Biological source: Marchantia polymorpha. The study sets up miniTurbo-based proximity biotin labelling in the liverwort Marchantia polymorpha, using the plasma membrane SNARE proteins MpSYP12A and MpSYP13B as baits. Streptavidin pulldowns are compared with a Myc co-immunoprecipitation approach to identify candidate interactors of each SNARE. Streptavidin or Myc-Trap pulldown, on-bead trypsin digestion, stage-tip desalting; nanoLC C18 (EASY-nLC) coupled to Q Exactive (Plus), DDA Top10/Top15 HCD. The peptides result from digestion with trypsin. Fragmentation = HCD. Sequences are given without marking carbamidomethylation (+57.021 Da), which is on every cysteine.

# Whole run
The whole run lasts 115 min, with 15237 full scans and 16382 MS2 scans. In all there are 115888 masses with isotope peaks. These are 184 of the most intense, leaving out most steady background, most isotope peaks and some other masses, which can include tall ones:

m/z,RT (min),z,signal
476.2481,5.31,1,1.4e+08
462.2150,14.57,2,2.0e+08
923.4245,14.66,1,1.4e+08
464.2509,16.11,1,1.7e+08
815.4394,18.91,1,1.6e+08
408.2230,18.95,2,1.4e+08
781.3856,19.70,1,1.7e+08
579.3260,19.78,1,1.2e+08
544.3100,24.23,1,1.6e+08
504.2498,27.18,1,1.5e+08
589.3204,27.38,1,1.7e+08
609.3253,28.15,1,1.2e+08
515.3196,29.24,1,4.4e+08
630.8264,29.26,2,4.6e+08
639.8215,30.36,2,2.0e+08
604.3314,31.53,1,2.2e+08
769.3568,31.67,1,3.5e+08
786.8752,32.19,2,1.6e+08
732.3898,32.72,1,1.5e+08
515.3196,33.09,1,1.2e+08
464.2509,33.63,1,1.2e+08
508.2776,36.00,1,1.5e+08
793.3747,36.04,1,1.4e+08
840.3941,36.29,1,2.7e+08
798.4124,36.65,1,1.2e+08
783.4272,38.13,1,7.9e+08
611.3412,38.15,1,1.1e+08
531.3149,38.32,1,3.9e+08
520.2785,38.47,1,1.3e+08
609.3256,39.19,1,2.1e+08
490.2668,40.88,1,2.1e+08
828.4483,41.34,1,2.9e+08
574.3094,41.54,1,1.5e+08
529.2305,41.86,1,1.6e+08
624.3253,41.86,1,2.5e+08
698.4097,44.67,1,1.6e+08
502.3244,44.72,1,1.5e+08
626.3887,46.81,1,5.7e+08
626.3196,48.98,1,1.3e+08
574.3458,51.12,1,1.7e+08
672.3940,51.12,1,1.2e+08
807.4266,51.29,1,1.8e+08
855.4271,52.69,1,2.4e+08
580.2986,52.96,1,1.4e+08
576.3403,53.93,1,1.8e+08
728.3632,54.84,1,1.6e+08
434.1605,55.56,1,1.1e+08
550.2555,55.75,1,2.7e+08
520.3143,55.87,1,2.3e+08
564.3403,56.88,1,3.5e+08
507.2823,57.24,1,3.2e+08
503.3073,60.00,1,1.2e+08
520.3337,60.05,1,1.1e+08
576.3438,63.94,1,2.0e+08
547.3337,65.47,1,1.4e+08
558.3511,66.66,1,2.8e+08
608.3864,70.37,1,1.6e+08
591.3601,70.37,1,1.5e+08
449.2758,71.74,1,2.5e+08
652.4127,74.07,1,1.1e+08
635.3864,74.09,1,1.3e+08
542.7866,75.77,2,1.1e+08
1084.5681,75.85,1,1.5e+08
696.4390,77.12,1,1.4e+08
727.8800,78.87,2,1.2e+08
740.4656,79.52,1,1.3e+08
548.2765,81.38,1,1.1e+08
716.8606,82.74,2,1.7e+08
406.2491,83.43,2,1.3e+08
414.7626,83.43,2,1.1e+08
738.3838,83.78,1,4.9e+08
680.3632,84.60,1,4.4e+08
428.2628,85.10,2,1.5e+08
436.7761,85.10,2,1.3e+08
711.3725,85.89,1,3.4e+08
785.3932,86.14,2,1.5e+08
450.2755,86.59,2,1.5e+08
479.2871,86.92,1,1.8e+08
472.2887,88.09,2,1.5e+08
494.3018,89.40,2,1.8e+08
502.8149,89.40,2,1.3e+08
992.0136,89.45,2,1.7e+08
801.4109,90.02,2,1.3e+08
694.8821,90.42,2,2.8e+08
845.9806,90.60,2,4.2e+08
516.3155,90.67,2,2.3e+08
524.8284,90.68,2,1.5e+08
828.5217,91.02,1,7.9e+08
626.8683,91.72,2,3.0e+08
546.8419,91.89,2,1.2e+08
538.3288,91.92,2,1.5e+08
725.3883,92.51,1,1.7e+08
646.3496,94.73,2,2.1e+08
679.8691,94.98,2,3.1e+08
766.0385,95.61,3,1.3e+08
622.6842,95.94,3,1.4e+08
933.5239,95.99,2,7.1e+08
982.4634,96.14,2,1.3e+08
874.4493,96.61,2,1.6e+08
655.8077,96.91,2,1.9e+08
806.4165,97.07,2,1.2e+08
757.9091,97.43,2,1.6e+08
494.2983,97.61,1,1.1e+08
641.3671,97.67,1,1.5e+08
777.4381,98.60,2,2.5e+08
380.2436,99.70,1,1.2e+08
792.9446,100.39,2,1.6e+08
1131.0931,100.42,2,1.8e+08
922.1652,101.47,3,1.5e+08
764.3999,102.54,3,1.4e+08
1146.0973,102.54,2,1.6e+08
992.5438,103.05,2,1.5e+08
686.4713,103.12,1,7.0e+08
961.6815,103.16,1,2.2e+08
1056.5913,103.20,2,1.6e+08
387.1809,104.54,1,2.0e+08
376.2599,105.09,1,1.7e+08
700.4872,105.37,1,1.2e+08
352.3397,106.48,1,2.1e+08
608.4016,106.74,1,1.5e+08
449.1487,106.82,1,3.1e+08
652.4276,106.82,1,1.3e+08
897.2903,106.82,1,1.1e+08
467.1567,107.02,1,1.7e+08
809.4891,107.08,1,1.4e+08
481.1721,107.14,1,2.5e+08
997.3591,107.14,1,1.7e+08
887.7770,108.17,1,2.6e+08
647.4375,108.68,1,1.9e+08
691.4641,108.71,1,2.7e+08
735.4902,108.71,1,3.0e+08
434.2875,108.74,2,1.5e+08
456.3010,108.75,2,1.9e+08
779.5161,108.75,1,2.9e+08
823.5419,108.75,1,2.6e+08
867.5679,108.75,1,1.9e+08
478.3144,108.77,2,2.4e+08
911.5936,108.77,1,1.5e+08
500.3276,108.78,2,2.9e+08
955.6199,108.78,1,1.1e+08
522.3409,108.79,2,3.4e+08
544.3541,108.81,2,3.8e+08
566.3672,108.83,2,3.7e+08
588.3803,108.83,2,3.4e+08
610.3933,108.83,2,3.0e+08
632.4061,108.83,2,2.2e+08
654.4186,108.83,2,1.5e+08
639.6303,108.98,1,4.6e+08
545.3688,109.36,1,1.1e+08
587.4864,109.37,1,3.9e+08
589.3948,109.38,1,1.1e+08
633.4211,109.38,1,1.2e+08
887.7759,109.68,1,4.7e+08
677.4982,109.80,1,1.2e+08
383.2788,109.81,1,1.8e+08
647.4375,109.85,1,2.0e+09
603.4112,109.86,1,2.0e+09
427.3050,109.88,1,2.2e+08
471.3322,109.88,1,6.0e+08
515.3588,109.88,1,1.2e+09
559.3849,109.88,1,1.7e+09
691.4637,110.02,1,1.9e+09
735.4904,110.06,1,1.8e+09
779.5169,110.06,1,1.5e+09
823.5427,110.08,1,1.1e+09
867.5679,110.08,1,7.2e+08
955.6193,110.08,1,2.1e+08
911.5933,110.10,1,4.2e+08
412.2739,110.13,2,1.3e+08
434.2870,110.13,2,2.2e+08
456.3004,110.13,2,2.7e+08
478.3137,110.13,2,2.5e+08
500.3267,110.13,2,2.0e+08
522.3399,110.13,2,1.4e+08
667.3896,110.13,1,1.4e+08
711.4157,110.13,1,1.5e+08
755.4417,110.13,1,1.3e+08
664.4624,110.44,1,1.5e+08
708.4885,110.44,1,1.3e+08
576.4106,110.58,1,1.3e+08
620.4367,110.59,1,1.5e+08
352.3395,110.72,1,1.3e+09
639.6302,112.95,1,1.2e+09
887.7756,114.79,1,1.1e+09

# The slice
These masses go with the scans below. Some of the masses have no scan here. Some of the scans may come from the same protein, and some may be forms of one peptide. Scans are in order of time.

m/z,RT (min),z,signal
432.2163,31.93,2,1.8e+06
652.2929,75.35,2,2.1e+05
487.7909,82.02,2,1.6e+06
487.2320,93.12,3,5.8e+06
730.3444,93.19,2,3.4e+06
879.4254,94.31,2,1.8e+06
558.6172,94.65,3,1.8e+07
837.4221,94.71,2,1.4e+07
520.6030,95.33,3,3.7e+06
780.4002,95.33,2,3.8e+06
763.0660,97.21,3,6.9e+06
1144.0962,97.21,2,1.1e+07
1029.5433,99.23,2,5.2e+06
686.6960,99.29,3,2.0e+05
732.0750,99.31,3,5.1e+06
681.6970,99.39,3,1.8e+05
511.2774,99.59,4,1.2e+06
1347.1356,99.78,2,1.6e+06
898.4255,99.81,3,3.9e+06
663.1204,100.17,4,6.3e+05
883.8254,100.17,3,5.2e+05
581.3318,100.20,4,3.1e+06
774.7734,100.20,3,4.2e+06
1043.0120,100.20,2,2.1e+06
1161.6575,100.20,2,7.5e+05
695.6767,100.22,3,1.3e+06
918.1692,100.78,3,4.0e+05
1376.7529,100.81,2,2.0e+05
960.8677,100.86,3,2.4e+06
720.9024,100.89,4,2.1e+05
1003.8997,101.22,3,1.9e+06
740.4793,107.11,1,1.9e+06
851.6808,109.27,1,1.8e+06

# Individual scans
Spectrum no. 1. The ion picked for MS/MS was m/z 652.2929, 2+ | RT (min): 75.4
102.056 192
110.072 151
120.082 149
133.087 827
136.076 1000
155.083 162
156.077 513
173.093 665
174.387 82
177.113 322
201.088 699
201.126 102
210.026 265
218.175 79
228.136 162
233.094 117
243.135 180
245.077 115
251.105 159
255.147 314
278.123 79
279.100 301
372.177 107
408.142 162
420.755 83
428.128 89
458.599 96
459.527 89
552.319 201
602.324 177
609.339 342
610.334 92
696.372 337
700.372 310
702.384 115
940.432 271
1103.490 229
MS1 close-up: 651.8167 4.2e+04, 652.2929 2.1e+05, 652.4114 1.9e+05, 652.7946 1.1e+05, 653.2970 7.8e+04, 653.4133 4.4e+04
Potential peptides:
1. AEYDESGPSIVH (confidence 99%)
From: Actin (AXG93_763s1210, A0A176WPQ5)
What each peak is: 102.06 imm. E, 110.07 imm. H, 136.08 imm. Y, 155.08 internal GP, 156.08 y1, 173.09 a2, 201.09 b2, 201.13 internal SI, 245.08 internal DE, 251.11 internal YD-28, 255.15 y2, 279.10 internal YD, 408.14 internal EYD, 552.32 y5, 609.34 y6, 696.37 y7, 940.43 y9

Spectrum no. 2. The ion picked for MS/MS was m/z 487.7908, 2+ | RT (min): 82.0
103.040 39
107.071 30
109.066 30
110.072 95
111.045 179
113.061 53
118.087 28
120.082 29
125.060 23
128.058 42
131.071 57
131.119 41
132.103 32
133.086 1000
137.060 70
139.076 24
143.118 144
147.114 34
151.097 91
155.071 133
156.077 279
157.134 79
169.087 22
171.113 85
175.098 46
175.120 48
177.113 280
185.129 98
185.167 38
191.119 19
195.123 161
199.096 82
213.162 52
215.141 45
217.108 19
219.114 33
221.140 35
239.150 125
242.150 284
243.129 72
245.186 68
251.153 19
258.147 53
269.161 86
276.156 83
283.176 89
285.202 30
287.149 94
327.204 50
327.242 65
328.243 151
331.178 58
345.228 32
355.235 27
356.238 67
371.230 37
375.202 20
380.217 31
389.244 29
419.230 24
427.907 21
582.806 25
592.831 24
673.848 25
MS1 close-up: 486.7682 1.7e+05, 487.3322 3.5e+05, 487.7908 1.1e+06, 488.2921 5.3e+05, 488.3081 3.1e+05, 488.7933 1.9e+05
Potential peptides: no peptide assigned

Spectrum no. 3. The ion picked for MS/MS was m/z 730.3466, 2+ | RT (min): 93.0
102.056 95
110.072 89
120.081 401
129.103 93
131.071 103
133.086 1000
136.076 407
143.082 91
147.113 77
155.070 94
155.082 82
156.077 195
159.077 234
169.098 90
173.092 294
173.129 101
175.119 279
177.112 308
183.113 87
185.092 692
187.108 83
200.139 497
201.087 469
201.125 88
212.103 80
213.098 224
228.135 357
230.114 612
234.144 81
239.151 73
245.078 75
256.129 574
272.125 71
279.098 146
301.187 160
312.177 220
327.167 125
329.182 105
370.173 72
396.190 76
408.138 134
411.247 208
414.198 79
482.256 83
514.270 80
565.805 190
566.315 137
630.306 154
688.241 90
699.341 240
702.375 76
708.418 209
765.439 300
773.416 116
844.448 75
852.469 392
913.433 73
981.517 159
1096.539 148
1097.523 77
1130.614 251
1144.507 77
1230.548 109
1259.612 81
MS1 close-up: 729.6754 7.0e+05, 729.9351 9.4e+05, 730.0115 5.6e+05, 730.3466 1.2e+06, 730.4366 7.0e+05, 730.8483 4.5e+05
Against scan 1, this peptide measures about 156.11 Da heavier. Shared peaks include that scan's b2. Shifted by that mass: that scan's y1 to 312.18 (y2 here), y2 to 411.25 (y3 here), y5 to 708.42 (y6 here), y6 to 765.44 (y7 here), y7 to 852.47 (y8 here).
Potential peptides:
1. AEYDESGPSIVHR (confidence 99%)
From: Actin (AXG93_763s1210, A0A176WPQ5)
What each peak is: 102.06 imm. E, 110.07 imm. H, 136.08 imm. Y, 173.09 a2, 175.12 y1, 201.09 b2, 312.18 y2, 408.14 internal EYD, 411.25 y3, 482.26 y9-18(2+), 630.31 y11(2+), 708.42 y6, 765.44 y7, 852.47 y8, 981.52 y9, 1096.54 y10, 1259.61 y11

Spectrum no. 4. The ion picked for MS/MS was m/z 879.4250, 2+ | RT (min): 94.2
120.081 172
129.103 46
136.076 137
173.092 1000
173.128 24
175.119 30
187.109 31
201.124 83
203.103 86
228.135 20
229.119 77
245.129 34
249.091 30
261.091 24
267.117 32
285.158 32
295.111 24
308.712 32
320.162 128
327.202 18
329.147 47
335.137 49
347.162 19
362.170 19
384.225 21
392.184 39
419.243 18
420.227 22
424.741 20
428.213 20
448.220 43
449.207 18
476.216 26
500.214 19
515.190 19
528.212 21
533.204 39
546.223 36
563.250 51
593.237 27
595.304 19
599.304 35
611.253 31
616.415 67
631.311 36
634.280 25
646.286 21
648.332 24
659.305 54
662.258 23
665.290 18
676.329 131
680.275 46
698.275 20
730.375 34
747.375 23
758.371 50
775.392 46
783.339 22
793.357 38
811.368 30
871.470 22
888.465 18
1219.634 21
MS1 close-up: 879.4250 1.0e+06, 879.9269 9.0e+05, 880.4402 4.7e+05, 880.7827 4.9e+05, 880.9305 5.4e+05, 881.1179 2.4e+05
Potential peptides:
1. DLYGNIVLSGGTTM[+15.9949]FPG (confidence 99%)
From: Actin (AXG93_763s1210, A0A176WPQ5)
What each peak is: 120.08 imm. F, 136.08 imm. Y, 173.09 y2, 201.12 a2, 203.10 internal TT, 228.14 internal NI, 229.12 b2, 245.13 internal FP, 249.09 internal TM[+15.9949], 267.12 internal M[+15.9949]F-28, 285.16 internal GNI, 295.11 internal M[+15.9949]F, 320.16 y3, 327.20 internal NIV, 335.14 internal YGN, 384.23 internal GNIV, 392.18 b3, 448.22 internal LYGN, 449.21 b4, 546.22 b5-17, 563.25 b5, 659.31 b6-17, 676.33 b6, 758.37 b7-17, 775.39 b7, 783.34 y8, 871.47 b8-17

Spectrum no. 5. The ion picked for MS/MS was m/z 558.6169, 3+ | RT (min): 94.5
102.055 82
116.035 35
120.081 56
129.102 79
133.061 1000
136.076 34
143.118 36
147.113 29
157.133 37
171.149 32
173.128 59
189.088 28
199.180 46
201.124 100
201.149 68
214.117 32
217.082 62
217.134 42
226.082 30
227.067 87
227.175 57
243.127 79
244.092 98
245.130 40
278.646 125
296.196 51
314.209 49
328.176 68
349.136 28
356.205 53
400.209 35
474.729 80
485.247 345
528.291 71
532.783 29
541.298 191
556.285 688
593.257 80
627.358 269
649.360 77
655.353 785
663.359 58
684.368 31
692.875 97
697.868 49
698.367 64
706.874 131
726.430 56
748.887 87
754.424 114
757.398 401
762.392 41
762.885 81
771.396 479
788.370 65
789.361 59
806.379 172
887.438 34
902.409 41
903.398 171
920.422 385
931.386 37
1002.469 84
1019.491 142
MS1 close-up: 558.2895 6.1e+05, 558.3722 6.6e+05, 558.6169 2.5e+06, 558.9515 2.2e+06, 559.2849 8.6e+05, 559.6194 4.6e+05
Potential peptides:
1. RAQEAVVNGRPFSEN (confidence 99%)
From: F-ATPase gamma subunit (Mp_5g19870, A0AAF6BK76)
What each peak is: 102.06 imm. E, 116.04 y1-17, 120.08 imm. F, 133.06 y1, 189.09 internal SE-28, 214.12 internal VN, 217.08 internal SE, 217.13 internal PF-28, 243.13 b4(2+), 244.09 y2-18, 245.13 internal PF, 278.65 b5(2+), 328.18 internal NGR, 349.14 y3, 356.21 b3, 485.25 b4, 528.29 a5, 532.78 b10-17(2+), 541.30 b10(2+), 556.29 b5, 593.26 y5, 627.36 a6, 655.35 b6, 663.36 b12(2+), 697.87 b13-18(2+), 698.37 b13-17(2+), 706.87 b13(2+), 726.43 a7, 754.42 b7, 762.39 b14-18(2+), 762.89 b14-17(2+), 771.40 b14(2+), 788.37 y7-18, 789.36 y7-17, 806.38 y7, 902.41 y8-18, 903.40 y8-17, 920.42 y8, 1002.47 y9-17, 1019.49 y9

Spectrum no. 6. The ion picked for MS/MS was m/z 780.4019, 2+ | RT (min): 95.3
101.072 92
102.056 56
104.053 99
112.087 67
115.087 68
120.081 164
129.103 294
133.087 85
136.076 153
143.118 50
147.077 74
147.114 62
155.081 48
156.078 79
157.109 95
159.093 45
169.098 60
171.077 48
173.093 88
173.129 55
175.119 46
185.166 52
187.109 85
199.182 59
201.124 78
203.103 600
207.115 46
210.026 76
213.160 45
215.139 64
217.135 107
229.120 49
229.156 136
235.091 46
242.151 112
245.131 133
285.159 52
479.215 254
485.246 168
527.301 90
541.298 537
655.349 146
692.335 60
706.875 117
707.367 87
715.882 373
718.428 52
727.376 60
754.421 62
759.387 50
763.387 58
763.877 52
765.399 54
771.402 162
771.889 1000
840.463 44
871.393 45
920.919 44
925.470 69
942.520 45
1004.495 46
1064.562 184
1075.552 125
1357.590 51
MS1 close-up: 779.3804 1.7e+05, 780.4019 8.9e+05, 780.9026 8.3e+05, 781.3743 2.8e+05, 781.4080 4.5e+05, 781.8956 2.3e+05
Against scan 5, this peptide measures about 114.04 Da lighter. Recurring here: that scan's b4, b6, b7, b10(2+) and b13(2+). Shifted by that mass: that scan's y3 to 235.09 (y2 here), y5 to 479.22 (y4 here), y7 to 692.34 (y6 here).
Potential peptides:
1. RAQEAVVNGRPFSE (confidence 99%)
From: F-ATPase gamma subunit (Mp_5g19870, A0AAF6BK76)
What each peak is: 101.07 imm. Q, 102.06 imm. E, 112.09 imm. R-17, 120.08 imm. F, 235.09 y2, 479.22 y4, 485.25 b4, 541.30 b10(2+), 655.35 b6, 692.34 y6, 706.88 b13(2+), 754.42 b7, 771.40 prec-18(2+), 771.89 prec-17(2+), 925.47 b9, 1064.56 b10-17, 1075.55 y10

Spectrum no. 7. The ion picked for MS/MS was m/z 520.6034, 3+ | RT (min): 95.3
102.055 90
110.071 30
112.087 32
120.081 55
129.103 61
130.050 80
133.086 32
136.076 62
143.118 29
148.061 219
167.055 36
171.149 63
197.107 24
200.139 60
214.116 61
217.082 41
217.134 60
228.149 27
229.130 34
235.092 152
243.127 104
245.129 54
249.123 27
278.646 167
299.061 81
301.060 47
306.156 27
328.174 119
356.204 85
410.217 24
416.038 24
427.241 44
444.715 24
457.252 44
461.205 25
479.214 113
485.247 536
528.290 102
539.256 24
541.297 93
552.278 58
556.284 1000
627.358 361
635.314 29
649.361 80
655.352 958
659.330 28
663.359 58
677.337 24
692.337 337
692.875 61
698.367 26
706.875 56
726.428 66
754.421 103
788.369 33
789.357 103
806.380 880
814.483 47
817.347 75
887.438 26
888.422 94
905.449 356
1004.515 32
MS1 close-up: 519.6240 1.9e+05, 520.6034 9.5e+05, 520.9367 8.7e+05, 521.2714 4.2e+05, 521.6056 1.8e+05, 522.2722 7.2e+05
Same neutral mass as scan 6, at another charge and at about the same time. Recurring here: that scan's b4, b6, b7, b10(2+), b13(2+), y2, y4 and y6.
Potential peptides:
1. RAQEAVVNGRPFSE (confidence 99%)
From: F-ATPase gamma subunit (Mp_5g19870, A0AAF6BK76)
What each peak is: 102.06 imm. E, 112.09 imm. R-17, 120.08 imm. F, 130.05 y1-18, 148.06 y1, 217.08 y2-18, 217.13 internal PF-28, 228.15 b2, 235.09 y2, 243.13 b4(2+), 245.13 internal PF, 278.65 b5(2+), 328.17 internal NGR, 356.20 b3, 427.24 internal VNGR, 444.72 y8-17(2+), 457.25 a4, 461.21 y4-18, 479.21 y4, 485.25 b4, 528.29 a5, 539.26 b5-17, 541.30 b10(2+), 556.28 b5, 627.36 a6, 635.31 y5, 655.35 b6, 663.36 b12(2+), 692.34 y6, 698.37 b13-17(2+), 706.88 b13(2+), 726.43 a7, 754.42 b7, 788.37 y7-18, 789.36 y7-17, 806.38 y7, 887.44 y8-18, 888.42 y8-17, 905.45 y8, 1004.52 y9

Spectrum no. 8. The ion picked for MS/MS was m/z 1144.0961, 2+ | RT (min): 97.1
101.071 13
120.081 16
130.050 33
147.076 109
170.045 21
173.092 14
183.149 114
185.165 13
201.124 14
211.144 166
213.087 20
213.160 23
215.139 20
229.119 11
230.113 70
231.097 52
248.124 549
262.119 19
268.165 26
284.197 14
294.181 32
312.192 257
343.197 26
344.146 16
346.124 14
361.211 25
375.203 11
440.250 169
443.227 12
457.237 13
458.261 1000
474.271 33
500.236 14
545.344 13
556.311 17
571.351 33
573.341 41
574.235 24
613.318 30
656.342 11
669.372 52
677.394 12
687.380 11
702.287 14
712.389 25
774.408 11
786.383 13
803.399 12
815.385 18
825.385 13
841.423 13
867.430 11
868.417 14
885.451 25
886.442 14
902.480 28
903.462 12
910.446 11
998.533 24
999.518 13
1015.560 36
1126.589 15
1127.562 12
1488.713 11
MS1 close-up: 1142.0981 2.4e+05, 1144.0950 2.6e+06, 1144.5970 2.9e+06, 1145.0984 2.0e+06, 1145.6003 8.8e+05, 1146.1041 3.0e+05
Potential peptides:
1. VLFNVNSQLQTEDIDIPLTQ (confidence 99%)
From: F-ATPase gamma subunit (Mp_5g19870, A0AAF6BK76)
What each peak is: 101.07 imm. Q, 120.08 imm. F, 130.05 y1-17, 147.08 y1, 183.15 internal IP-28, 185.17 a2, 201.12 internal DI-28, 211.14 internal IP, 213.16 b2, 215.14 internal LT, 229.12 internal DI, 230.11 y2-18, 231.10 y2-17, 248.12 y2, 262.12 internal FN, 294.18 internal PLT-18, 312.19 internal PLT, 343.20 y3-18, 344.15 internal DID, 346.12 internal TED, 361.21 y3, 375.20 internal LFN, 440.25 y4-18, 443.23 internal NSQL, 457.24 b4-17, 458.26 y4, 474.27 b4, 545.34 a5, 556.31 b5-17, 571.35 y5, 573.34 b5, 669.37 b6-18, 687.38 b6, 774.41 b7, 885.45 b8-17, 902.48 b8, 998.53 b9-17, 1015.56 b9, 1126.59 b10-17, 1127.56 y10-17, 1488.71 b13

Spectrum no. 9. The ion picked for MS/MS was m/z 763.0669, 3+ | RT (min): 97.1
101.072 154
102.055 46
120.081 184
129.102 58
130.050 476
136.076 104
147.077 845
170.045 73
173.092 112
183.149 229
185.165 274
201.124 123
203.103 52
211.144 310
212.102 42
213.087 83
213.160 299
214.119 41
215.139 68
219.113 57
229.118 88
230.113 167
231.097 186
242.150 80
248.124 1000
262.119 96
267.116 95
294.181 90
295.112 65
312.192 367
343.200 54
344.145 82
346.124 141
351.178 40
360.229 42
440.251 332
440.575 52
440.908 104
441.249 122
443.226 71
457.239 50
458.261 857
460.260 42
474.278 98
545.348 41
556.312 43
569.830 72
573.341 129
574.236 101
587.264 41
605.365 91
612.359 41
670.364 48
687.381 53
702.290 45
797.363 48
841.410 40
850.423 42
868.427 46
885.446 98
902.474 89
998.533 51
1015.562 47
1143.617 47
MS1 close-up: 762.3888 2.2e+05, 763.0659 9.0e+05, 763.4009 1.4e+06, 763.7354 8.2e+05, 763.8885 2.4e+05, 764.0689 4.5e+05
Same neutral mass as scan 8, at another charge and at about the same time. The peaks in common include scan 8's b2, b5, b6, b8, b9, y1, y2 and y4.
Potential peptides:
1. VLFNVNSQLQTEDIDIPLTQ (confidence 99%)
From: F-ATPase gamma subunit (Mp_5g19870, A0AAF6BK76)
What each peak is: 101.07 imm. Q, 102.06 imm. E, 120.08 imm. F, 130.05 y1-17, 147.08 y1, 183.15 internal IP-28, 185.17 a2, 201.12 internal DI-28, 211.14 internal IP, 213.16 b2, 214.12 internal NV, 215.14 internal LT, 229.12 internal DI, 230.11 y2-18, 231.10 y2-17, 242.15 internal QL, 248.12 y2, 262.12 internal FN, 294.18 internal PLT-18, 312.19 internal PLT, 343.20 y3-18, 344.15 internal DID, 346.12 internal TED, 360.23 b3, 440.25 y4-18, 443.23 internal NSQL, 457.24 internal SQLQ, 458.26 y4, 545.35 a5, 556.31 b5-17, 573.34 b5, 687.38 b6, 885.45 b8-17, 902.47 b8, 998.53 b9-17, 1015.56 b9, 1143.62 b10

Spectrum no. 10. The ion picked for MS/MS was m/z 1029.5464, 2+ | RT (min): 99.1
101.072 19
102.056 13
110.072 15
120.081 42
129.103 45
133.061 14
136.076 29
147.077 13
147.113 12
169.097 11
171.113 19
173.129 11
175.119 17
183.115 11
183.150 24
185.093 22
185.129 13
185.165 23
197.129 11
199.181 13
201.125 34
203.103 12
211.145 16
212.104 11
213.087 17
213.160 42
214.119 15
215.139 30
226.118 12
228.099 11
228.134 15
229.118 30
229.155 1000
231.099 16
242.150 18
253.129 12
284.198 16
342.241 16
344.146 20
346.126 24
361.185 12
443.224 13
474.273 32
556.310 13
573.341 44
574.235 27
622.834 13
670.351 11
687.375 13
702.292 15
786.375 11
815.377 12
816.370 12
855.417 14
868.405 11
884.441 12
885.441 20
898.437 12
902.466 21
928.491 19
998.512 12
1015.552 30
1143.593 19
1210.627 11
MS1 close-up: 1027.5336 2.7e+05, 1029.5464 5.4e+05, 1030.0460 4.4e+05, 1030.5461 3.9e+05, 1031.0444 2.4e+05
Against scan 8, this peptide measures about 229.10 Da lighter. Recurring here: scan 8's b2, b4, b5, b6, b8 and b9. Moved by the same mass: that scan's y4 to 229.16 (y2 here).
Potential peptides:
1. VLFNVNSQLQTEDIDIPL (confidence 99%)
From: F-ATPase gamma subunit (Mp_5g19870, A0AAF6BK76)
What each peak is: 101.07 imm. Q, 102.06 imm. E, 120.08 imm. F, 185.17 a2, 201.13 internal DI-28, 203.10 internal TE-28, 211.15 y2-18, 213.09 internal TE-18, 213.16 b2, 214.12 internal NV, 229.12 internal DI, 229.16 y2, 231.10 internal TE, 242.15 internal QL, 342.24 y3, 344.15 internal DID, 346.13 internal TED, 361.19 internal FNV, 443.22 internal NSQL, 474.27 b4, 556.31 b5-17, 573.34 b5, 670.35 b6-17, 687.38 b6, 885.44 b8-17, 902.47 b8, 998.51 b9-17, 1015.55 b9, 1143.59 b10

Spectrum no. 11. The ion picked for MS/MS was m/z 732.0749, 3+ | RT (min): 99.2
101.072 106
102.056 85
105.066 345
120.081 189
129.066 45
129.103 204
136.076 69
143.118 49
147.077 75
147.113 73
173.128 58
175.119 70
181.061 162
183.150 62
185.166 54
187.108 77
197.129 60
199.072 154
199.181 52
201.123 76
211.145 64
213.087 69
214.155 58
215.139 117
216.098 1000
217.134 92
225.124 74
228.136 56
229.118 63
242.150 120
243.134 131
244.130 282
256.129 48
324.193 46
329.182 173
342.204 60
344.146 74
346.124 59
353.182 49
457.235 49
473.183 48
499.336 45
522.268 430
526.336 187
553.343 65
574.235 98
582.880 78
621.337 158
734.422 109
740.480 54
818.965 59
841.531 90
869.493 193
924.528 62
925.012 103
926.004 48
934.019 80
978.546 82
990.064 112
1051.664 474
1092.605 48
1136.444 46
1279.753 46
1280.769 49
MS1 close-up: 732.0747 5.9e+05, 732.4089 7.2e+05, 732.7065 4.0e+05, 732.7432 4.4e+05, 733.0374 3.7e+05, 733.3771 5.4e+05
Potential peptides:
1. SQLQTEDIDIPLTQIRPVK (confidence 99%)
From: F-ATPase gamma subunit (Mp_5g19870, A0AAF6BK76)
What each peak is: 101.07 imm. Q, 102.06 imm. E, 129.10 y1-18, 147.11 y1, 199.07 b2-17, 216.10 b2, 329.18 b3, 342.20 internal IDI, 344.15 internal DID, 346.12 internal TED, 499.34 y4, 526.34 y9(2+), 582.88 y10(2+), 740.48 y6, 818.97 y14(2+), 841.53 y7, 869.49 y15(2+), 925.01 y16-17(2+), 990.06 y17(2+), 1051.66 y9

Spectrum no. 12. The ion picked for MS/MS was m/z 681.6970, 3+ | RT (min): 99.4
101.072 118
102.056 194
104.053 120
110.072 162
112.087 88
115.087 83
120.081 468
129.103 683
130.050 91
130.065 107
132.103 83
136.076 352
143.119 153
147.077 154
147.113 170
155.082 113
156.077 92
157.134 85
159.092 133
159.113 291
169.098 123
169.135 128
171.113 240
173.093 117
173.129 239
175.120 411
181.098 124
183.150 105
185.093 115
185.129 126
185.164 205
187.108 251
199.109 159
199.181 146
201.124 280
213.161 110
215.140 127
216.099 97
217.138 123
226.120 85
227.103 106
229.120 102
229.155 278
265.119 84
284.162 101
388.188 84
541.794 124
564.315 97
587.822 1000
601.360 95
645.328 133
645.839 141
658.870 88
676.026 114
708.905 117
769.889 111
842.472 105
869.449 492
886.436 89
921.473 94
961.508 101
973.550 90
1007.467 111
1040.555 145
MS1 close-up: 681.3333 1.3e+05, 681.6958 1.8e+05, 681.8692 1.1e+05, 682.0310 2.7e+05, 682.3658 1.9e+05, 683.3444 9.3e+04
Potential peptides:
1. RAQEAVVN[+0.9840]GRPFSENLVR (confidence 45%)
From: F-ATPase gamma subunit (Mp_5g19870, A0AAF6BK76), if the peptide is right
What each peak is: 101.07 imm. Q, 102.06 imm. E, 112.09 imm. R-17, 120.08 imm. F, 175.12 y1, 541.79 b10(2+), 587.82 y10(2+), 645.33 y11(2+), 676.03 prec-17(3+), 869.45 b8, 961.51 y8

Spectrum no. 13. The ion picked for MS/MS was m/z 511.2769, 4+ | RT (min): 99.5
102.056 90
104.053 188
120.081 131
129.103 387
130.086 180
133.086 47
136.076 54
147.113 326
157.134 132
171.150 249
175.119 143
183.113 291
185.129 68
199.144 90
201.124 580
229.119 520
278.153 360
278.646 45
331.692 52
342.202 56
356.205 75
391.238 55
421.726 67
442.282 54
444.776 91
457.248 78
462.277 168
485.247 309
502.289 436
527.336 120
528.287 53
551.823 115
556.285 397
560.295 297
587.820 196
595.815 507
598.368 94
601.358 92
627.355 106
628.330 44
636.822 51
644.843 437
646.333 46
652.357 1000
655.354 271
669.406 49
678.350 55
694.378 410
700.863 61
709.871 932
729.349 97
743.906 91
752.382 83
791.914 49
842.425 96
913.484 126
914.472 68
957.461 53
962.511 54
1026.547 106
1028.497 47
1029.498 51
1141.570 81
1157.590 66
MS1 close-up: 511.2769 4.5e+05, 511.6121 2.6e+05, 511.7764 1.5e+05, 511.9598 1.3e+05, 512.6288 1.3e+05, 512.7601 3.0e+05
Relative to scan 5, this peptide measures about 368.25 Da heavier. The peaks in common include that scan's b3, b4, b5, b5(2+) and b6.
Potential peptides:
1. RAQEAVVNGRPFSENLVR (confidence 90%)
From: F-ATPase gamma subunit (Mp_5g19870, A0AAF6BK76)
What each peak is: 102.06 imm. E, 120.08 imm. F, 175.12 y1, 278.65 b5(2+), 356.21 b3, 485.25 b4, 528.29 a5, 556.29 b5, 587.82 y10(2+), 627.36 a6, 644.84 y11(2+), 655.35 b6, 694.38 y12(2+), 743.91 y13(2+)

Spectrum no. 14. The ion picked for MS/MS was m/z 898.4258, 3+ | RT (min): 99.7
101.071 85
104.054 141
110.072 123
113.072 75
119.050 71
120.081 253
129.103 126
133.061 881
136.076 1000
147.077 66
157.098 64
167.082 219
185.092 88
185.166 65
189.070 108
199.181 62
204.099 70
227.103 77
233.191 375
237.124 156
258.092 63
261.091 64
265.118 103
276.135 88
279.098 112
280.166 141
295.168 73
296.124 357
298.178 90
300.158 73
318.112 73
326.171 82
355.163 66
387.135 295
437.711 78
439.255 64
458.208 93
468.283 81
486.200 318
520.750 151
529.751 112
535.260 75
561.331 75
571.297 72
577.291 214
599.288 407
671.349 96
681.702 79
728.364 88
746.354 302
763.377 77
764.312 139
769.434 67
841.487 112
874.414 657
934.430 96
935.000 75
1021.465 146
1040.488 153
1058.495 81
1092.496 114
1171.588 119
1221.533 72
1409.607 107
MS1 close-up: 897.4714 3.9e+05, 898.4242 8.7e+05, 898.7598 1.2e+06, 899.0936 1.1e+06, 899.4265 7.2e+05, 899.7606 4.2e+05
Potential peptides:
1. CPEVLFQPSLIGMEASGIHETTYN (confidence 99%)
From: Actin (AXG93_763s1210, A0A176WPQ5)
What each peak is: 101.07 imm. Q, 104.05 imm. M, 110.07 imm. H, 120.08 imm. F, 133.06 y1, 136.08 imm. Y, 157.10 internal PS-28, 167.08 internal PS-18, 185.09 internal PS, 189.07 internal GM, 227.10 internal PE, 237.12 internal TY-28, 258.09 b2, 261.09 internal ME, 265.12 internal TY, 276.14 internal FQ, 279.10 y2-17, 280.17 internal PSL-18, 296.12 y2, 298.18 internal PSL, 318.11 internal GME, 326.17 internal PEV, 387.14 b3, 439.26 internal PEVL, 458.21 a4, 468.28 internal PSLIG, 486.20 b4, 599.29 b5, 746.35 b6, 764.31 y6, 874.41 b7, 934.43 y8, 1021.47 y9, 1040.49 b9-18, 1058.50 b9, 1092.50 y10, 1171.59 b10, 1221.53 y11, 1409.61 y13

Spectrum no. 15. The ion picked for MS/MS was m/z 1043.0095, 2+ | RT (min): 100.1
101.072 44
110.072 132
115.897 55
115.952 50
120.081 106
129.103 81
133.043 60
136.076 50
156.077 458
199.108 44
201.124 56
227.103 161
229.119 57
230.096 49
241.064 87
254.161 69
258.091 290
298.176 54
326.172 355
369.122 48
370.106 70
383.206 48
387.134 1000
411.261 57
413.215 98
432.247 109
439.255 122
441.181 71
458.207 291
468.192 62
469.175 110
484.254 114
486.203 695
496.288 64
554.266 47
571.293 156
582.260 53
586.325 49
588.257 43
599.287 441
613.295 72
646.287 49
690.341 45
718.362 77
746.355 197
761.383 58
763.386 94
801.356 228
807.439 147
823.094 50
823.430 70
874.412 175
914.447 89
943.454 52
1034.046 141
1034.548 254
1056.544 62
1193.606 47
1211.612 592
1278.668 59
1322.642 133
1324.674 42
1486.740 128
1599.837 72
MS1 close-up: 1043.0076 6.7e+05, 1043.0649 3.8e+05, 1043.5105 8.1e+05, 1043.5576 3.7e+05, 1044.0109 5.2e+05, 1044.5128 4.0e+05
Compared with scan 14, the neutral mass is about 608.25 Da lighter. Shared peaks include scan 14's b2, b3, b4, b5, b6 and b7. Shifted by that mass: that scan's y9 to 413.22 (y4 here), y10 to 484.25 (y5 here), y11 to 613.30 (y6 here), y13 to 801.36 (y8 here).
Potential peptides:
1. CPEVLFQPSLIGMEASGIH (confidence 99%)
From: Actin (AXG93_763s1210, A0A176WPQ5)
What each peak is: 101.07 imm. Q, 110.07 imm. H, 120.08 imm. F, 133.04 a1, 156.08 y1, 199.11 internal PE-28, 201.12 internal SL, 227.10 internal PE, 229.12 internal EV, 230.10 a2, 258.09 b2, 298.18 internal PSL, 326.17 internal PEV, 369.12 b3-18, 387.13 b3, 411.26 internal PSLI, 413.22 y4, 439.26 internal PEVL, 458.21 a4, 468.19 b4-18, 484.25 y5, 486.20 b4, 571.29 a5, 586.33 internal PEVLF, 599.29 b5, 613.30 y6, 718.36 a6, 746.36 b6, 801.36 y8, 874.41 b7, 914.45 y9, 1193.61 y12-18, 1211.61 y12, 1322.64 y13-17, 1324.67 b12-17, 1486.74 y14

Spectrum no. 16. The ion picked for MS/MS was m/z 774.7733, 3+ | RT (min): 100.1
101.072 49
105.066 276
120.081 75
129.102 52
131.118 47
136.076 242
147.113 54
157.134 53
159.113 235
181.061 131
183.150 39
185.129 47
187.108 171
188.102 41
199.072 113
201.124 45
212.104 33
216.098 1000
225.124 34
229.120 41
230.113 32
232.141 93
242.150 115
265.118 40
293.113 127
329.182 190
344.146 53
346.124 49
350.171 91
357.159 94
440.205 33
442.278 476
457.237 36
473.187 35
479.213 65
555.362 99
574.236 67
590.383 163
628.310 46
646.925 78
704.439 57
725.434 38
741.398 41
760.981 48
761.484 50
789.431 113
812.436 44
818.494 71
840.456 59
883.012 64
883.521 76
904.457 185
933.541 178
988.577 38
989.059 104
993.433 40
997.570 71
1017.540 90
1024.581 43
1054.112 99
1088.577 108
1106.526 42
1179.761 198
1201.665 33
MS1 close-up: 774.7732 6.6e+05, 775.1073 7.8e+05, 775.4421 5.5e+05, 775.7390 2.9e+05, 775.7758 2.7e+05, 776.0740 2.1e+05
Relative to scan 11, this peptide measures about 128.10 Da heavier. Shared peaks include that scan's b2, b3 and y1. Shifted by that mass, divided by the ion's charge: that scan's y9 to 1179.76 (y10 here), y9(2+) to 590.38 (y10(2+) here), y10(2+) to 646.93 (y11(2+) here), y14(2+) to 883.01 (y15(2+) here), y15(2+) to 933.54 (y16(2+) here).
Potential peptides:
1. SQLQTEDIDIPLTQIRPVKK (confidence 99%)
From: F-ATPase gamma subunit (Mp_5g19870, A0AAF6BK76)
What each peak is: 101.07 imm. Q, 129.10 y1-18, 147.11 y1, 188.10 a2, 199.07 b2-17, 216.10 b2, 329.18 b3, 344.15 internal DID, 346.12 internal TED, 457.24 b4, 473.19 internal EDID, 590.38 y10(2+), 646.93 y11(2+), 704.44 y12(2+), 760.98 y13(2+), 761.48 y13(2+) M+1, 818.49 y14(2+), 883.01 y15(2+), 883.52 y15(2+) M+1, 933.54 y16(2+), 989.06 y17-17(2+), 997.57 y17(2+), 1054.11 y18(2+), 1179.76 y10

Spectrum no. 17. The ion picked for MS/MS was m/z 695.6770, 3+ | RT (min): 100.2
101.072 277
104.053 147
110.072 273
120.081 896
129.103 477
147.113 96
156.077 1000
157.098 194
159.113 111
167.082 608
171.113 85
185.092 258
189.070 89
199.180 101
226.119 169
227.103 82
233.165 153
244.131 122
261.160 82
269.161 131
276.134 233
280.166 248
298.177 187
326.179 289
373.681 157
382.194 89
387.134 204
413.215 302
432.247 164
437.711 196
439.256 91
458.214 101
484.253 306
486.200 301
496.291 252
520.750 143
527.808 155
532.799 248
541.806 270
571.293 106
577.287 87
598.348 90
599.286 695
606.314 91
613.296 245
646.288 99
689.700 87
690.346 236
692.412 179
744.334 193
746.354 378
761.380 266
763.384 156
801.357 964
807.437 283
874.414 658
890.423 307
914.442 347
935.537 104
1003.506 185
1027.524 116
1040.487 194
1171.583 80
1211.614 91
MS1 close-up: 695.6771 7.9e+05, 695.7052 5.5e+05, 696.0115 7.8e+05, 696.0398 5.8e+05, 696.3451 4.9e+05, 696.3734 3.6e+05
Same neutral mass as scan 15, in a different charge state and at about the same time. The peaks in common include scan 15's b7, y1, y4, y5, y6, y8, y9 and y12.
Potential peptides:
1. CPEVLFQPSLIGMEASGIH (confidence 99%)
From: Actin (AXG93_763s1210, A0A176WPQ5)
What each peak is: 101.07 imm. Q, 104.05 imm. M, 110.07 imm. H, 120.08 imm. F, 156.08 y1, 157.10 internal PS-28, 167.08 internal PS-18, 171.11 internal IG, 185.09 internal PS, 189.07 internal GM, 226.12 internal QP, 227.10 internal PE, 233.17 internal LF-28, 261.16 internal LF, 269.16 y2, 276.13 internal FQ, 280.17 internal PSL-18, 298.18 internal PSL, 326.18 y3, 387.13 b3, 413.22 y4, 439.26 internal PEVL, 484.25 y5, 486.20 b4, 571.29 a5, 599.29 b5, 606.31 y12(2+), 613.30 y6, 744.33 y7, 746.35 b6, 801.36 y8, 874.41 b7, 914.44 y9, 1027.52 y10, 1040.49 b9-18, 1171.58 b10, 1211.61 y12

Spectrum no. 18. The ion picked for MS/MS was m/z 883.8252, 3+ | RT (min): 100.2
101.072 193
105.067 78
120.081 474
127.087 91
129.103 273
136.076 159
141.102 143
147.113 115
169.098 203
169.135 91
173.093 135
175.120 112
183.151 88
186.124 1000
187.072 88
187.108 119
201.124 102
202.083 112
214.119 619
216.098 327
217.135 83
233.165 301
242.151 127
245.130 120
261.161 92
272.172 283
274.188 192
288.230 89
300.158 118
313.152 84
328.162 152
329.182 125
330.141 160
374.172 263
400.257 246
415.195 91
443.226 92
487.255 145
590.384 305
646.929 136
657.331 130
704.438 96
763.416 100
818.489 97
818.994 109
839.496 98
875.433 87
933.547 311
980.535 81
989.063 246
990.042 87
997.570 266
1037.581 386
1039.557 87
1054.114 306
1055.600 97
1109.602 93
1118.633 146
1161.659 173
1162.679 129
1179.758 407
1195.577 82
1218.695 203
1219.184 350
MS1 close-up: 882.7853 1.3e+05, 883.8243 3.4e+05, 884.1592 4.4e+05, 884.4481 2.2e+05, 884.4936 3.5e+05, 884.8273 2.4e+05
Relative to scan 16, this peptide measures about 327.16 Da heavier. The two peak together, so the shorter may have broken off the longer in the ion source. The peaks in common include scan 16's y10, y10(2+), y11(2+), y12(2+), y14(2+), y16(2+), y17(2+) and y18(2+).
Potential peptides:
1. NVNSQLQTEDIDIPLTQIRPVKK (confidence 99%)
From: F-ATPase gamma subunit (Mp_5g19870, A0AAF6BK76)
What each peak is: 101.07 imm. Q, 129.10 y1-18, 147.11 y1, 186.12 a2, 214.12 b2, 328.16 b3, 329.18 internal SQL, 330.14 internal NSQ, 415.20 b4, 443.23 internal NSQL, 590.38 y10(2+), 646.93 y11(2+), 704.44 y12(2+), 818.49 y14(2+), 818.99 y14(2+) M+1, 933.55 y16(2+), 989.06 y17-17(2+), 997.57 y17(2+), 1054.11 y18(2+), 1161.66 y20(2+), 1179.76 y10, 1218.70 y21(2+)

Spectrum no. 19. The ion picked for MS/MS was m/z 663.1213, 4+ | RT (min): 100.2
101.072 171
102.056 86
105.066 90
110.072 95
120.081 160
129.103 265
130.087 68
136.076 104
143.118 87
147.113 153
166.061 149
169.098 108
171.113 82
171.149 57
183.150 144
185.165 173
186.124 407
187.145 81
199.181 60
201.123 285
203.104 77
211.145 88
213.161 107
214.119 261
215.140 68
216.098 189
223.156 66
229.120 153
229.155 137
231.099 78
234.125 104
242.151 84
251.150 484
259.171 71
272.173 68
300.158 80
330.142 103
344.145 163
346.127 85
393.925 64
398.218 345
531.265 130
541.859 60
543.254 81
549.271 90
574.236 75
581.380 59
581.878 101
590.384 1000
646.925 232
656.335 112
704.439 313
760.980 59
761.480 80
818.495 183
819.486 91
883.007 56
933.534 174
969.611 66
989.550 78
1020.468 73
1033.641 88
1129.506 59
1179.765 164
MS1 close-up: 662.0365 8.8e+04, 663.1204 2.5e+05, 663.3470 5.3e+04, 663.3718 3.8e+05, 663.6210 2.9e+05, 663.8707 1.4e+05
The same neutral mass as scan 18, at another charge and at about the same time. Recurring here: scan 18's b2, y1, y10, y10(2+), y11(2+), y12(2+), y14(2+) and y16(2+).
Potential peptides:
1. NVNSQLQTEDIDIPLTQIRPVKK (confidence 99%)
From: F-ATPase gamma subunit (Mp_5g19870, A0AAF6BK76)
What each peak is: 101.07 imm. Q, 102.06 imm. E, 129.10 y1-18, 130.09 y1-17, 147.11 y1, 183.15 internal IP-28, 186.12 a2, 187.15 internal LT-28, 201.12 internal DI-28, 203.10 internal TE-28, 211.15 internal IP, 214.12 b2, 215.14 internal LT, 216.10 internal SQ, 229.12 internal DI, 231.10 internal TE, 242.15 internal QL, 330.14 internal NSQ, 344.15 internal DID, 346.13 internal TED, 393.93 y10(3+), 541.86 y9(2+), 543.25 b5, 581.38 y10-18(2+), 590.38 y10(2+), 646.93 y11(2+), 656.34 b6, 704.44 y12(2+), 760.98 y13(2+), 761.48 y13(2+) M+1, 818.50 y14(2+), 883.01 y15(2+), 933.53 y16(2+), 1129.51 b10, 1179.77 y10

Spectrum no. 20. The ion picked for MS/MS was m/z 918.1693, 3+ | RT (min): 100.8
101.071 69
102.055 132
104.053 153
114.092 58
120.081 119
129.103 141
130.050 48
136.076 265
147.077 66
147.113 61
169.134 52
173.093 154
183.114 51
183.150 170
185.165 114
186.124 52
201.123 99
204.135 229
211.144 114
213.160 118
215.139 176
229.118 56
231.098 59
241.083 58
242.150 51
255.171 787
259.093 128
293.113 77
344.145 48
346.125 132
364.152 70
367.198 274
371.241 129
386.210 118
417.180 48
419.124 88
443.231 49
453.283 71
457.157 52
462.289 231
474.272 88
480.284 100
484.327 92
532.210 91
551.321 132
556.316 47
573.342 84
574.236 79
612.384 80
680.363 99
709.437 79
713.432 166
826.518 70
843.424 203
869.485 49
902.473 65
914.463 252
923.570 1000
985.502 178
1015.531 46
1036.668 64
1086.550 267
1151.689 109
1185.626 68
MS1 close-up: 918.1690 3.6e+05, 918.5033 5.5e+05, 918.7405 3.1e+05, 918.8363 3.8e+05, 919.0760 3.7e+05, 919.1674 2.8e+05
Relative to scan 9, this peptide measures about 465.31 Da heavier. Shared peaks include scan 9's b2, b5 and b8. Shifted by that mass: that scan's y1 to 612.38 (y5 here), y2 to 713.43 (y6 here), y4 to 923.57 (y8 here).
Potential peptides:
1. VLFNVNSQLQTEDIDIPLTQIRPV (confidence 99%)
From: F-ATPase gamma subunit (Mp_5g19870, A0AAF6BK76)
What each peak is: 101.07 imm. Q, 102.06 imm. E, 120.08 imm. F, 185.17 a2, 186.12 y3(2+), 213.16 b2, 215.14 y2, 344.15 internal DID, 346.13 internal TED, 371.24 y3, 453.28 y8-18(2+), 462.29 y8(2+), 474.27 b4, 484.33 y4, 556.32 b5-17, 573.34 b5, 612.38 y5, 709.44 internal PLTQIR, 713.43 y6, 826.52 y7, 902.47 b8, 923.57 y8, 1151.69 y10

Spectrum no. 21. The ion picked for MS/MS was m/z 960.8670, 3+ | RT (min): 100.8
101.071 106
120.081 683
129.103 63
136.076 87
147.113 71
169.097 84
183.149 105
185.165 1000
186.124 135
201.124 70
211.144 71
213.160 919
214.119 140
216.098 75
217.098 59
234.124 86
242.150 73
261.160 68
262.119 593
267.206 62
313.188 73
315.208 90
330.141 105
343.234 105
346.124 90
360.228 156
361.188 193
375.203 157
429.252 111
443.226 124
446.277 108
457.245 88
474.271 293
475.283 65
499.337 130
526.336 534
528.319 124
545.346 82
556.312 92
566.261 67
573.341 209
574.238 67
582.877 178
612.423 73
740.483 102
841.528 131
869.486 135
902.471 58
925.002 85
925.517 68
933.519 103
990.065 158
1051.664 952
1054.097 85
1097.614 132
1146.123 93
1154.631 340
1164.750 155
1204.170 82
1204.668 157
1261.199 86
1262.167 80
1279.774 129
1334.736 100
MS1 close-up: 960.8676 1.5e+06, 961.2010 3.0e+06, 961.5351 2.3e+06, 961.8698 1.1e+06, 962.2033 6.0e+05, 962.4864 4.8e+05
Against scan 20, the neutral mass is about 128.09 Da heavier. Recurring here: scan 20's b2, b4, b5 and b8. Shifted by that mass: scan 20's y2 to 343.23 (y3 here), y3 to 499.34 (y4 here), y4 to 612.42 (y5 here), y5 to 740.48 (y6 here), y6 to 841.53 (y7 here).
Potential peptides:
1. VLFNVNSQLQTEDIDIPLTQIRPVK (confidence 99%)
From: F-ATPase gamma subunit (Mp_5g19870, A0AAF6BK76)
What each peak is: 101.07 imm. Q, 120.08 imm. F, 129.10 y1-18, 147.11 y1, 183.15 internal IP-28, 185.17 a2, 186.12 internal NV-28, 211.14 internal IP, 213.16 b2, 214.12 internal NV, 216.10 internal SQ, 234.12 internal FN-28, 242.15 internal QL, 261.16 internal LF, 262.12 internal FN, 330.14 internal NSQ, 343.23 y3, 346.12 internal TED, 360.23 b3, 361.19 internal FNV, 375.20 internal LFN, 443.23 internal NSQL, 446.28 a4, 457.25 b4-17, 474.27 b4, 499.34 y4, 526.34 y9(2+), 545.35 a5, 556.31 b5-17, 573.34 b5, 582.88 y10(2+), 612.42 y5, 740.48 y6, 841.53 y7, 869.49 y15(2+), 902.47 b8, 925.00 y16-17(2+), 933.52 y16(2+), 990.07 y17(2+), 1051.66 y9, 1054.10 y18(2+), 1097.61 y19(2+), 1146.12 y20-17(2+), 1154.63 y20(2+), 1164.75 y10, 1204.17 y21(2+), 1204.67 y21(2+) M+1, 1261.20 y22(2+), 1279.77 y11, 1334.74 y23(2+)

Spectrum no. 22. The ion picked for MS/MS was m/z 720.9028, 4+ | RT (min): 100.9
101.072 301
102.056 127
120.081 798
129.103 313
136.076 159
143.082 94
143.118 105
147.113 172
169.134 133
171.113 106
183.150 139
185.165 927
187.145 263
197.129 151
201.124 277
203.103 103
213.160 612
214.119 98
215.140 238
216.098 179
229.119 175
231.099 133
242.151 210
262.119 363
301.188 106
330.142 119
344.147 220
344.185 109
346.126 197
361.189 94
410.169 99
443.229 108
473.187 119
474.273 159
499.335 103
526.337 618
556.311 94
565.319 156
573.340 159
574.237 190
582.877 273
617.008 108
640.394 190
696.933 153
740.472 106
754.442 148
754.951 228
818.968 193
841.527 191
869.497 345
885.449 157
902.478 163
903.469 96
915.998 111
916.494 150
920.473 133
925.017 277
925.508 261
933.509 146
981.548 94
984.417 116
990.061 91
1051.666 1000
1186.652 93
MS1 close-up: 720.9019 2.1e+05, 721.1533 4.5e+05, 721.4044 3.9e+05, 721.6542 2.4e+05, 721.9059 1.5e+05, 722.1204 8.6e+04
The same neutral mass as scan 21, at another charge and at about the same time. Shared peaks include scan 21's y6, y7, y9, y9(2+), y10(2+), y15(2+), y16(2+) and y17(2+).
Potential peptides:
1. VLFNVNSQLQTEDIDIPLTQIRPVK (confidence 99%)
From: F-ATPase gamma subunit (Mp_5g19870, A0AAF6BK76)
What each peak is: 101.07 imm. Q, 102.06 imm. E, 120.08 imm. F, 129.10 y1-18, 147.11 y1, 169.13 internal PV-28, 185.17 a2, 187.15 internal LT-28, 197.13 internal PV, 201.12 internal DI-28, 203.10 internal TE-28, 213.16 b2, 214.12 internal NV, 215.14 internal LT, 216.10 internal SQ, 229.12 internal DI, 231.10 internal TE, 242.15 internal QL, 262.12 internal FN, 330.14 internal NSQ, 344.15 internal DID, 346.13 internal TED, 361.19 internal FNV, 473.19 internal EDID, 474.27 b4, 499.34 y4, 526.34 y9(2+), 556.31 b5-17, 573.34 b5, 582.88 y10(2+), 640.39 y11(2+), 696.93 y12(2+), 740.47 y6, 754.44 y13(2+), 818.97 y14(2+), 841.53 y7, 869.50 y15(2+), 885.45 b8-17, 902.48 b8, 925.02 y16-17(2+), 933.51 y16(2+), 981.55 y17-17(2+), 990.06 y17(2+), 1051.67 y9

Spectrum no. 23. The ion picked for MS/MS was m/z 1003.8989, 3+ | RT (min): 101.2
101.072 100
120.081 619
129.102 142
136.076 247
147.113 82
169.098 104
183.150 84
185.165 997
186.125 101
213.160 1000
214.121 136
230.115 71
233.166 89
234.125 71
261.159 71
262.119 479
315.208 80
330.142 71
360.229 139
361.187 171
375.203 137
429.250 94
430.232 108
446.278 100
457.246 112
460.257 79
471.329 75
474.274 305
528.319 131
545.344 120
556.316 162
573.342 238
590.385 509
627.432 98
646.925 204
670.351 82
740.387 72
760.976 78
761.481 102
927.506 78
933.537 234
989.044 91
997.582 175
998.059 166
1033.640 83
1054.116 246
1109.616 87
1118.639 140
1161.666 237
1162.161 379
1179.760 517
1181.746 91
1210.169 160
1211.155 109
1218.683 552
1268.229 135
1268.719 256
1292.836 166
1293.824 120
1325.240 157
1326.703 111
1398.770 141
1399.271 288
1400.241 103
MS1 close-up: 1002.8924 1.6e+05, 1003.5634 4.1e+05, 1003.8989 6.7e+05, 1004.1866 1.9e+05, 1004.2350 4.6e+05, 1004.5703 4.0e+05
Potential peptides:
1. VLFNVNSQLQTEDIDIPLTQIRPVKK via the M+1 peak (confidence 99%)
From: F-ATPase gamma subunit (Mp_5g19870, A0AAF6BK76)
What each peak is: 101.07 imm. Q, 120.08 imm. F, 129.10 y1-18, 147.11 y1, 185.17 a2, 186.13 internal NV-28, 213.16 b2, 214.12 internal NV, 230.12 internal QT, 233.17 internal LF-28, 234.13 internal FN-28, 261.16 internal LF, 262.12 internal FN, 330.14 internal NSQ, 360.23 b3, 361.19 internal FNV, 375.20 internal LFN, 446.28 a4, 457.25 b4-17, 471.33 y4, 474.27 b4, 545.34 a5, 556.32 b5-17, 573.34 b5, 590.39 y10(2+), 627.43 y5, 646.93 y11(2+), 670.35 b6-17, 760.98 y13(2+), 761.48 y13(2+) M+1, 933.54 y16(2+), 989.04 y17-17(2+), 997.58 y17(2+), 1054.12 y18(2+), 1109.62 y19-17(2+), 1161.67 y20(2+), 1162.16 y20(2+) M+1, 1179.76 y10, 1210.17 y21-17(2+), 1218.68 y21(2+), 1268.23 y22(2+), 1292.84 y11, 1325.24 y23(2+), 1398.77 y24(2+), 1399.27 y24(2+) M+1

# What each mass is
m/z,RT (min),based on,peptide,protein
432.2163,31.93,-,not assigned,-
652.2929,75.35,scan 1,AEYDESGPSIVH,Actin (A0A176WPQ5)
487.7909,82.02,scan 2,not assigned,-
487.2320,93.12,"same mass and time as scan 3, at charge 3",AEYDESGPSIVHR,Actin (A0A176WPQ5)
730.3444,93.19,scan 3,AEYDESGPSIVHR,Actin (A0A176WPQ5)
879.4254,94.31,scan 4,DLYGNIVLSGGTTM[+15.9949]FPG,Actin (A0A176WPQ5)
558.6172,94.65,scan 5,RAQEAVVNGRPFSEN,F-ATPase gamma subunit (A0AAF6BK76)
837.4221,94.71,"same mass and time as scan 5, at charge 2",RAQEAVVNGRPFSEN,F-ATPase gamma subunit (A0AAF6BK76)
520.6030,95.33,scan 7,RAQEAVVNGRPFSE,F-ATPase gamma subunit (A0AAF6BK76)
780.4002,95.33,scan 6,RAQEAVVNGRPFSE,F-ATPase gamma subunit (A0AAF6BK76)
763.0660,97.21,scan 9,VLFNVNSQLQTEDIDIPLTQ,F-ATPase gamma subunit (A0AAF6BK76)
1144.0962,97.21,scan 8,VLFNVNSQLQTEDIDIPLTQ,F-ATPase gamma subunit (A0AAF6BK76)
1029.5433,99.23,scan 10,VLFNVNSQLQTEDIDIPL,F-ATPase gamma subunit (A0AAF6BK76)
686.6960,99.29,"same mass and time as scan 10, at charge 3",VLFNVNSQLQTEDIDIPL,F-ATPase gamma subunit (A0AAF6BK76)
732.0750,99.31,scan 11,SQLQTEDIDIPLTQIRPVK,F-ATPase gamma subunit (A0AAF6BK76)
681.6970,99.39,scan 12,RAQEAVVN[+0.9840]GRPFSENLVR (only a guess),"F-ATPase gamma subunit (A0AAF6BK76), if the peptide is right"
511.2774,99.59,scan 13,RAQEAVVNGRPFSENLVR,F-ATPase gamma subunit (A0AAF6BK76)
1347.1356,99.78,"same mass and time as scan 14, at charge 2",CPEVLFQPSLIGMEASGIHETTYN,Actin (A0A176WPQ5)
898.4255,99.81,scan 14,CPEVLFQPSLIGMEASGIHETTYN,Actin (A0A176WPQ5)
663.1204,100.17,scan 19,NVNSQLQTEDIDIPLTQIRPVKK,F-ATPase gamma subunit (A0AAF6BK76)
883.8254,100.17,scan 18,NVNSQLQTEDIDIPLTQIRPVKK,F-ATPase gamma subunit (A0AAF6BK76)
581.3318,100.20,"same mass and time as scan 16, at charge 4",SQLQTEDIDIPLTQIRPVKK,F-ATPase gamma subunit (A0AAF6BK76)
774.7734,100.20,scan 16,SQLQTEDIDIPLTQIRPVKK,F-ATPase gamma subunit (A0AAF6BK76)
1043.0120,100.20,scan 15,CPEVLFQPSLIGMEASGIH,Actin (A0A176WPQ5)
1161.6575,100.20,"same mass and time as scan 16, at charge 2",SQLQTEDIDIPLTQIRPVKK,F-ATPase gamma subunit (A0AAF6BK76)
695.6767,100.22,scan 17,CPEVLFQPSLIGMEASGIH,Actin (A0A176WPQ5)
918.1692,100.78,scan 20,VLFNVNSQLQTEDIDIPLTQIRPV,F-ATPase gamma subunit (A0AAF6BK76)
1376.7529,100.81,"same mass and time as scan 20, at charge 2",VLFNVNSQLQTEDIDIPLTQIRPV,F-ATPase gamma subunit (A0AAF6BK76)
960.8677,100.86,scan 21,VLFNVNSQLQTEDIDIPLTQIRPVK,F-ATPase gamma subunit (A0AAF6BK76)
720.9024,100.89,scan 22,VLFNVNSQLQTEDIDIPLTQIRPVK,F-ATPase gamma subunit (A0AAF6BK76)
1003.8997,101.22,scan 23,VLFNVNSQLQTEDIDIPLTQIRPVKK via the M+1 peak,F-ATPase gamma subunit (A0AAF6BK76)
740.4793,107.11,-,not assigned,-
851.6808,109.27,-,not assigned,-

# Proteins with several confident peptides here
- Scans 1, 3, 4, 14, 15 and 17: 5 peptides of Actin (AXG93_763s1210, A0A176WPQ5). These scans cover residues 259-282, 294-310 and 362-374 of its 377 residues.
- Scans 5, 6, 7, 8, 9, 10, 11, 13, 16, 18, 19, 20, 21, 22 and 23: 11 peptides of F-ATPase gamma subunit (Mp_5g19870, A0AAF6BK76). These scans cover residues 94-137 of its 384 residues. Scan 12 may belong here too.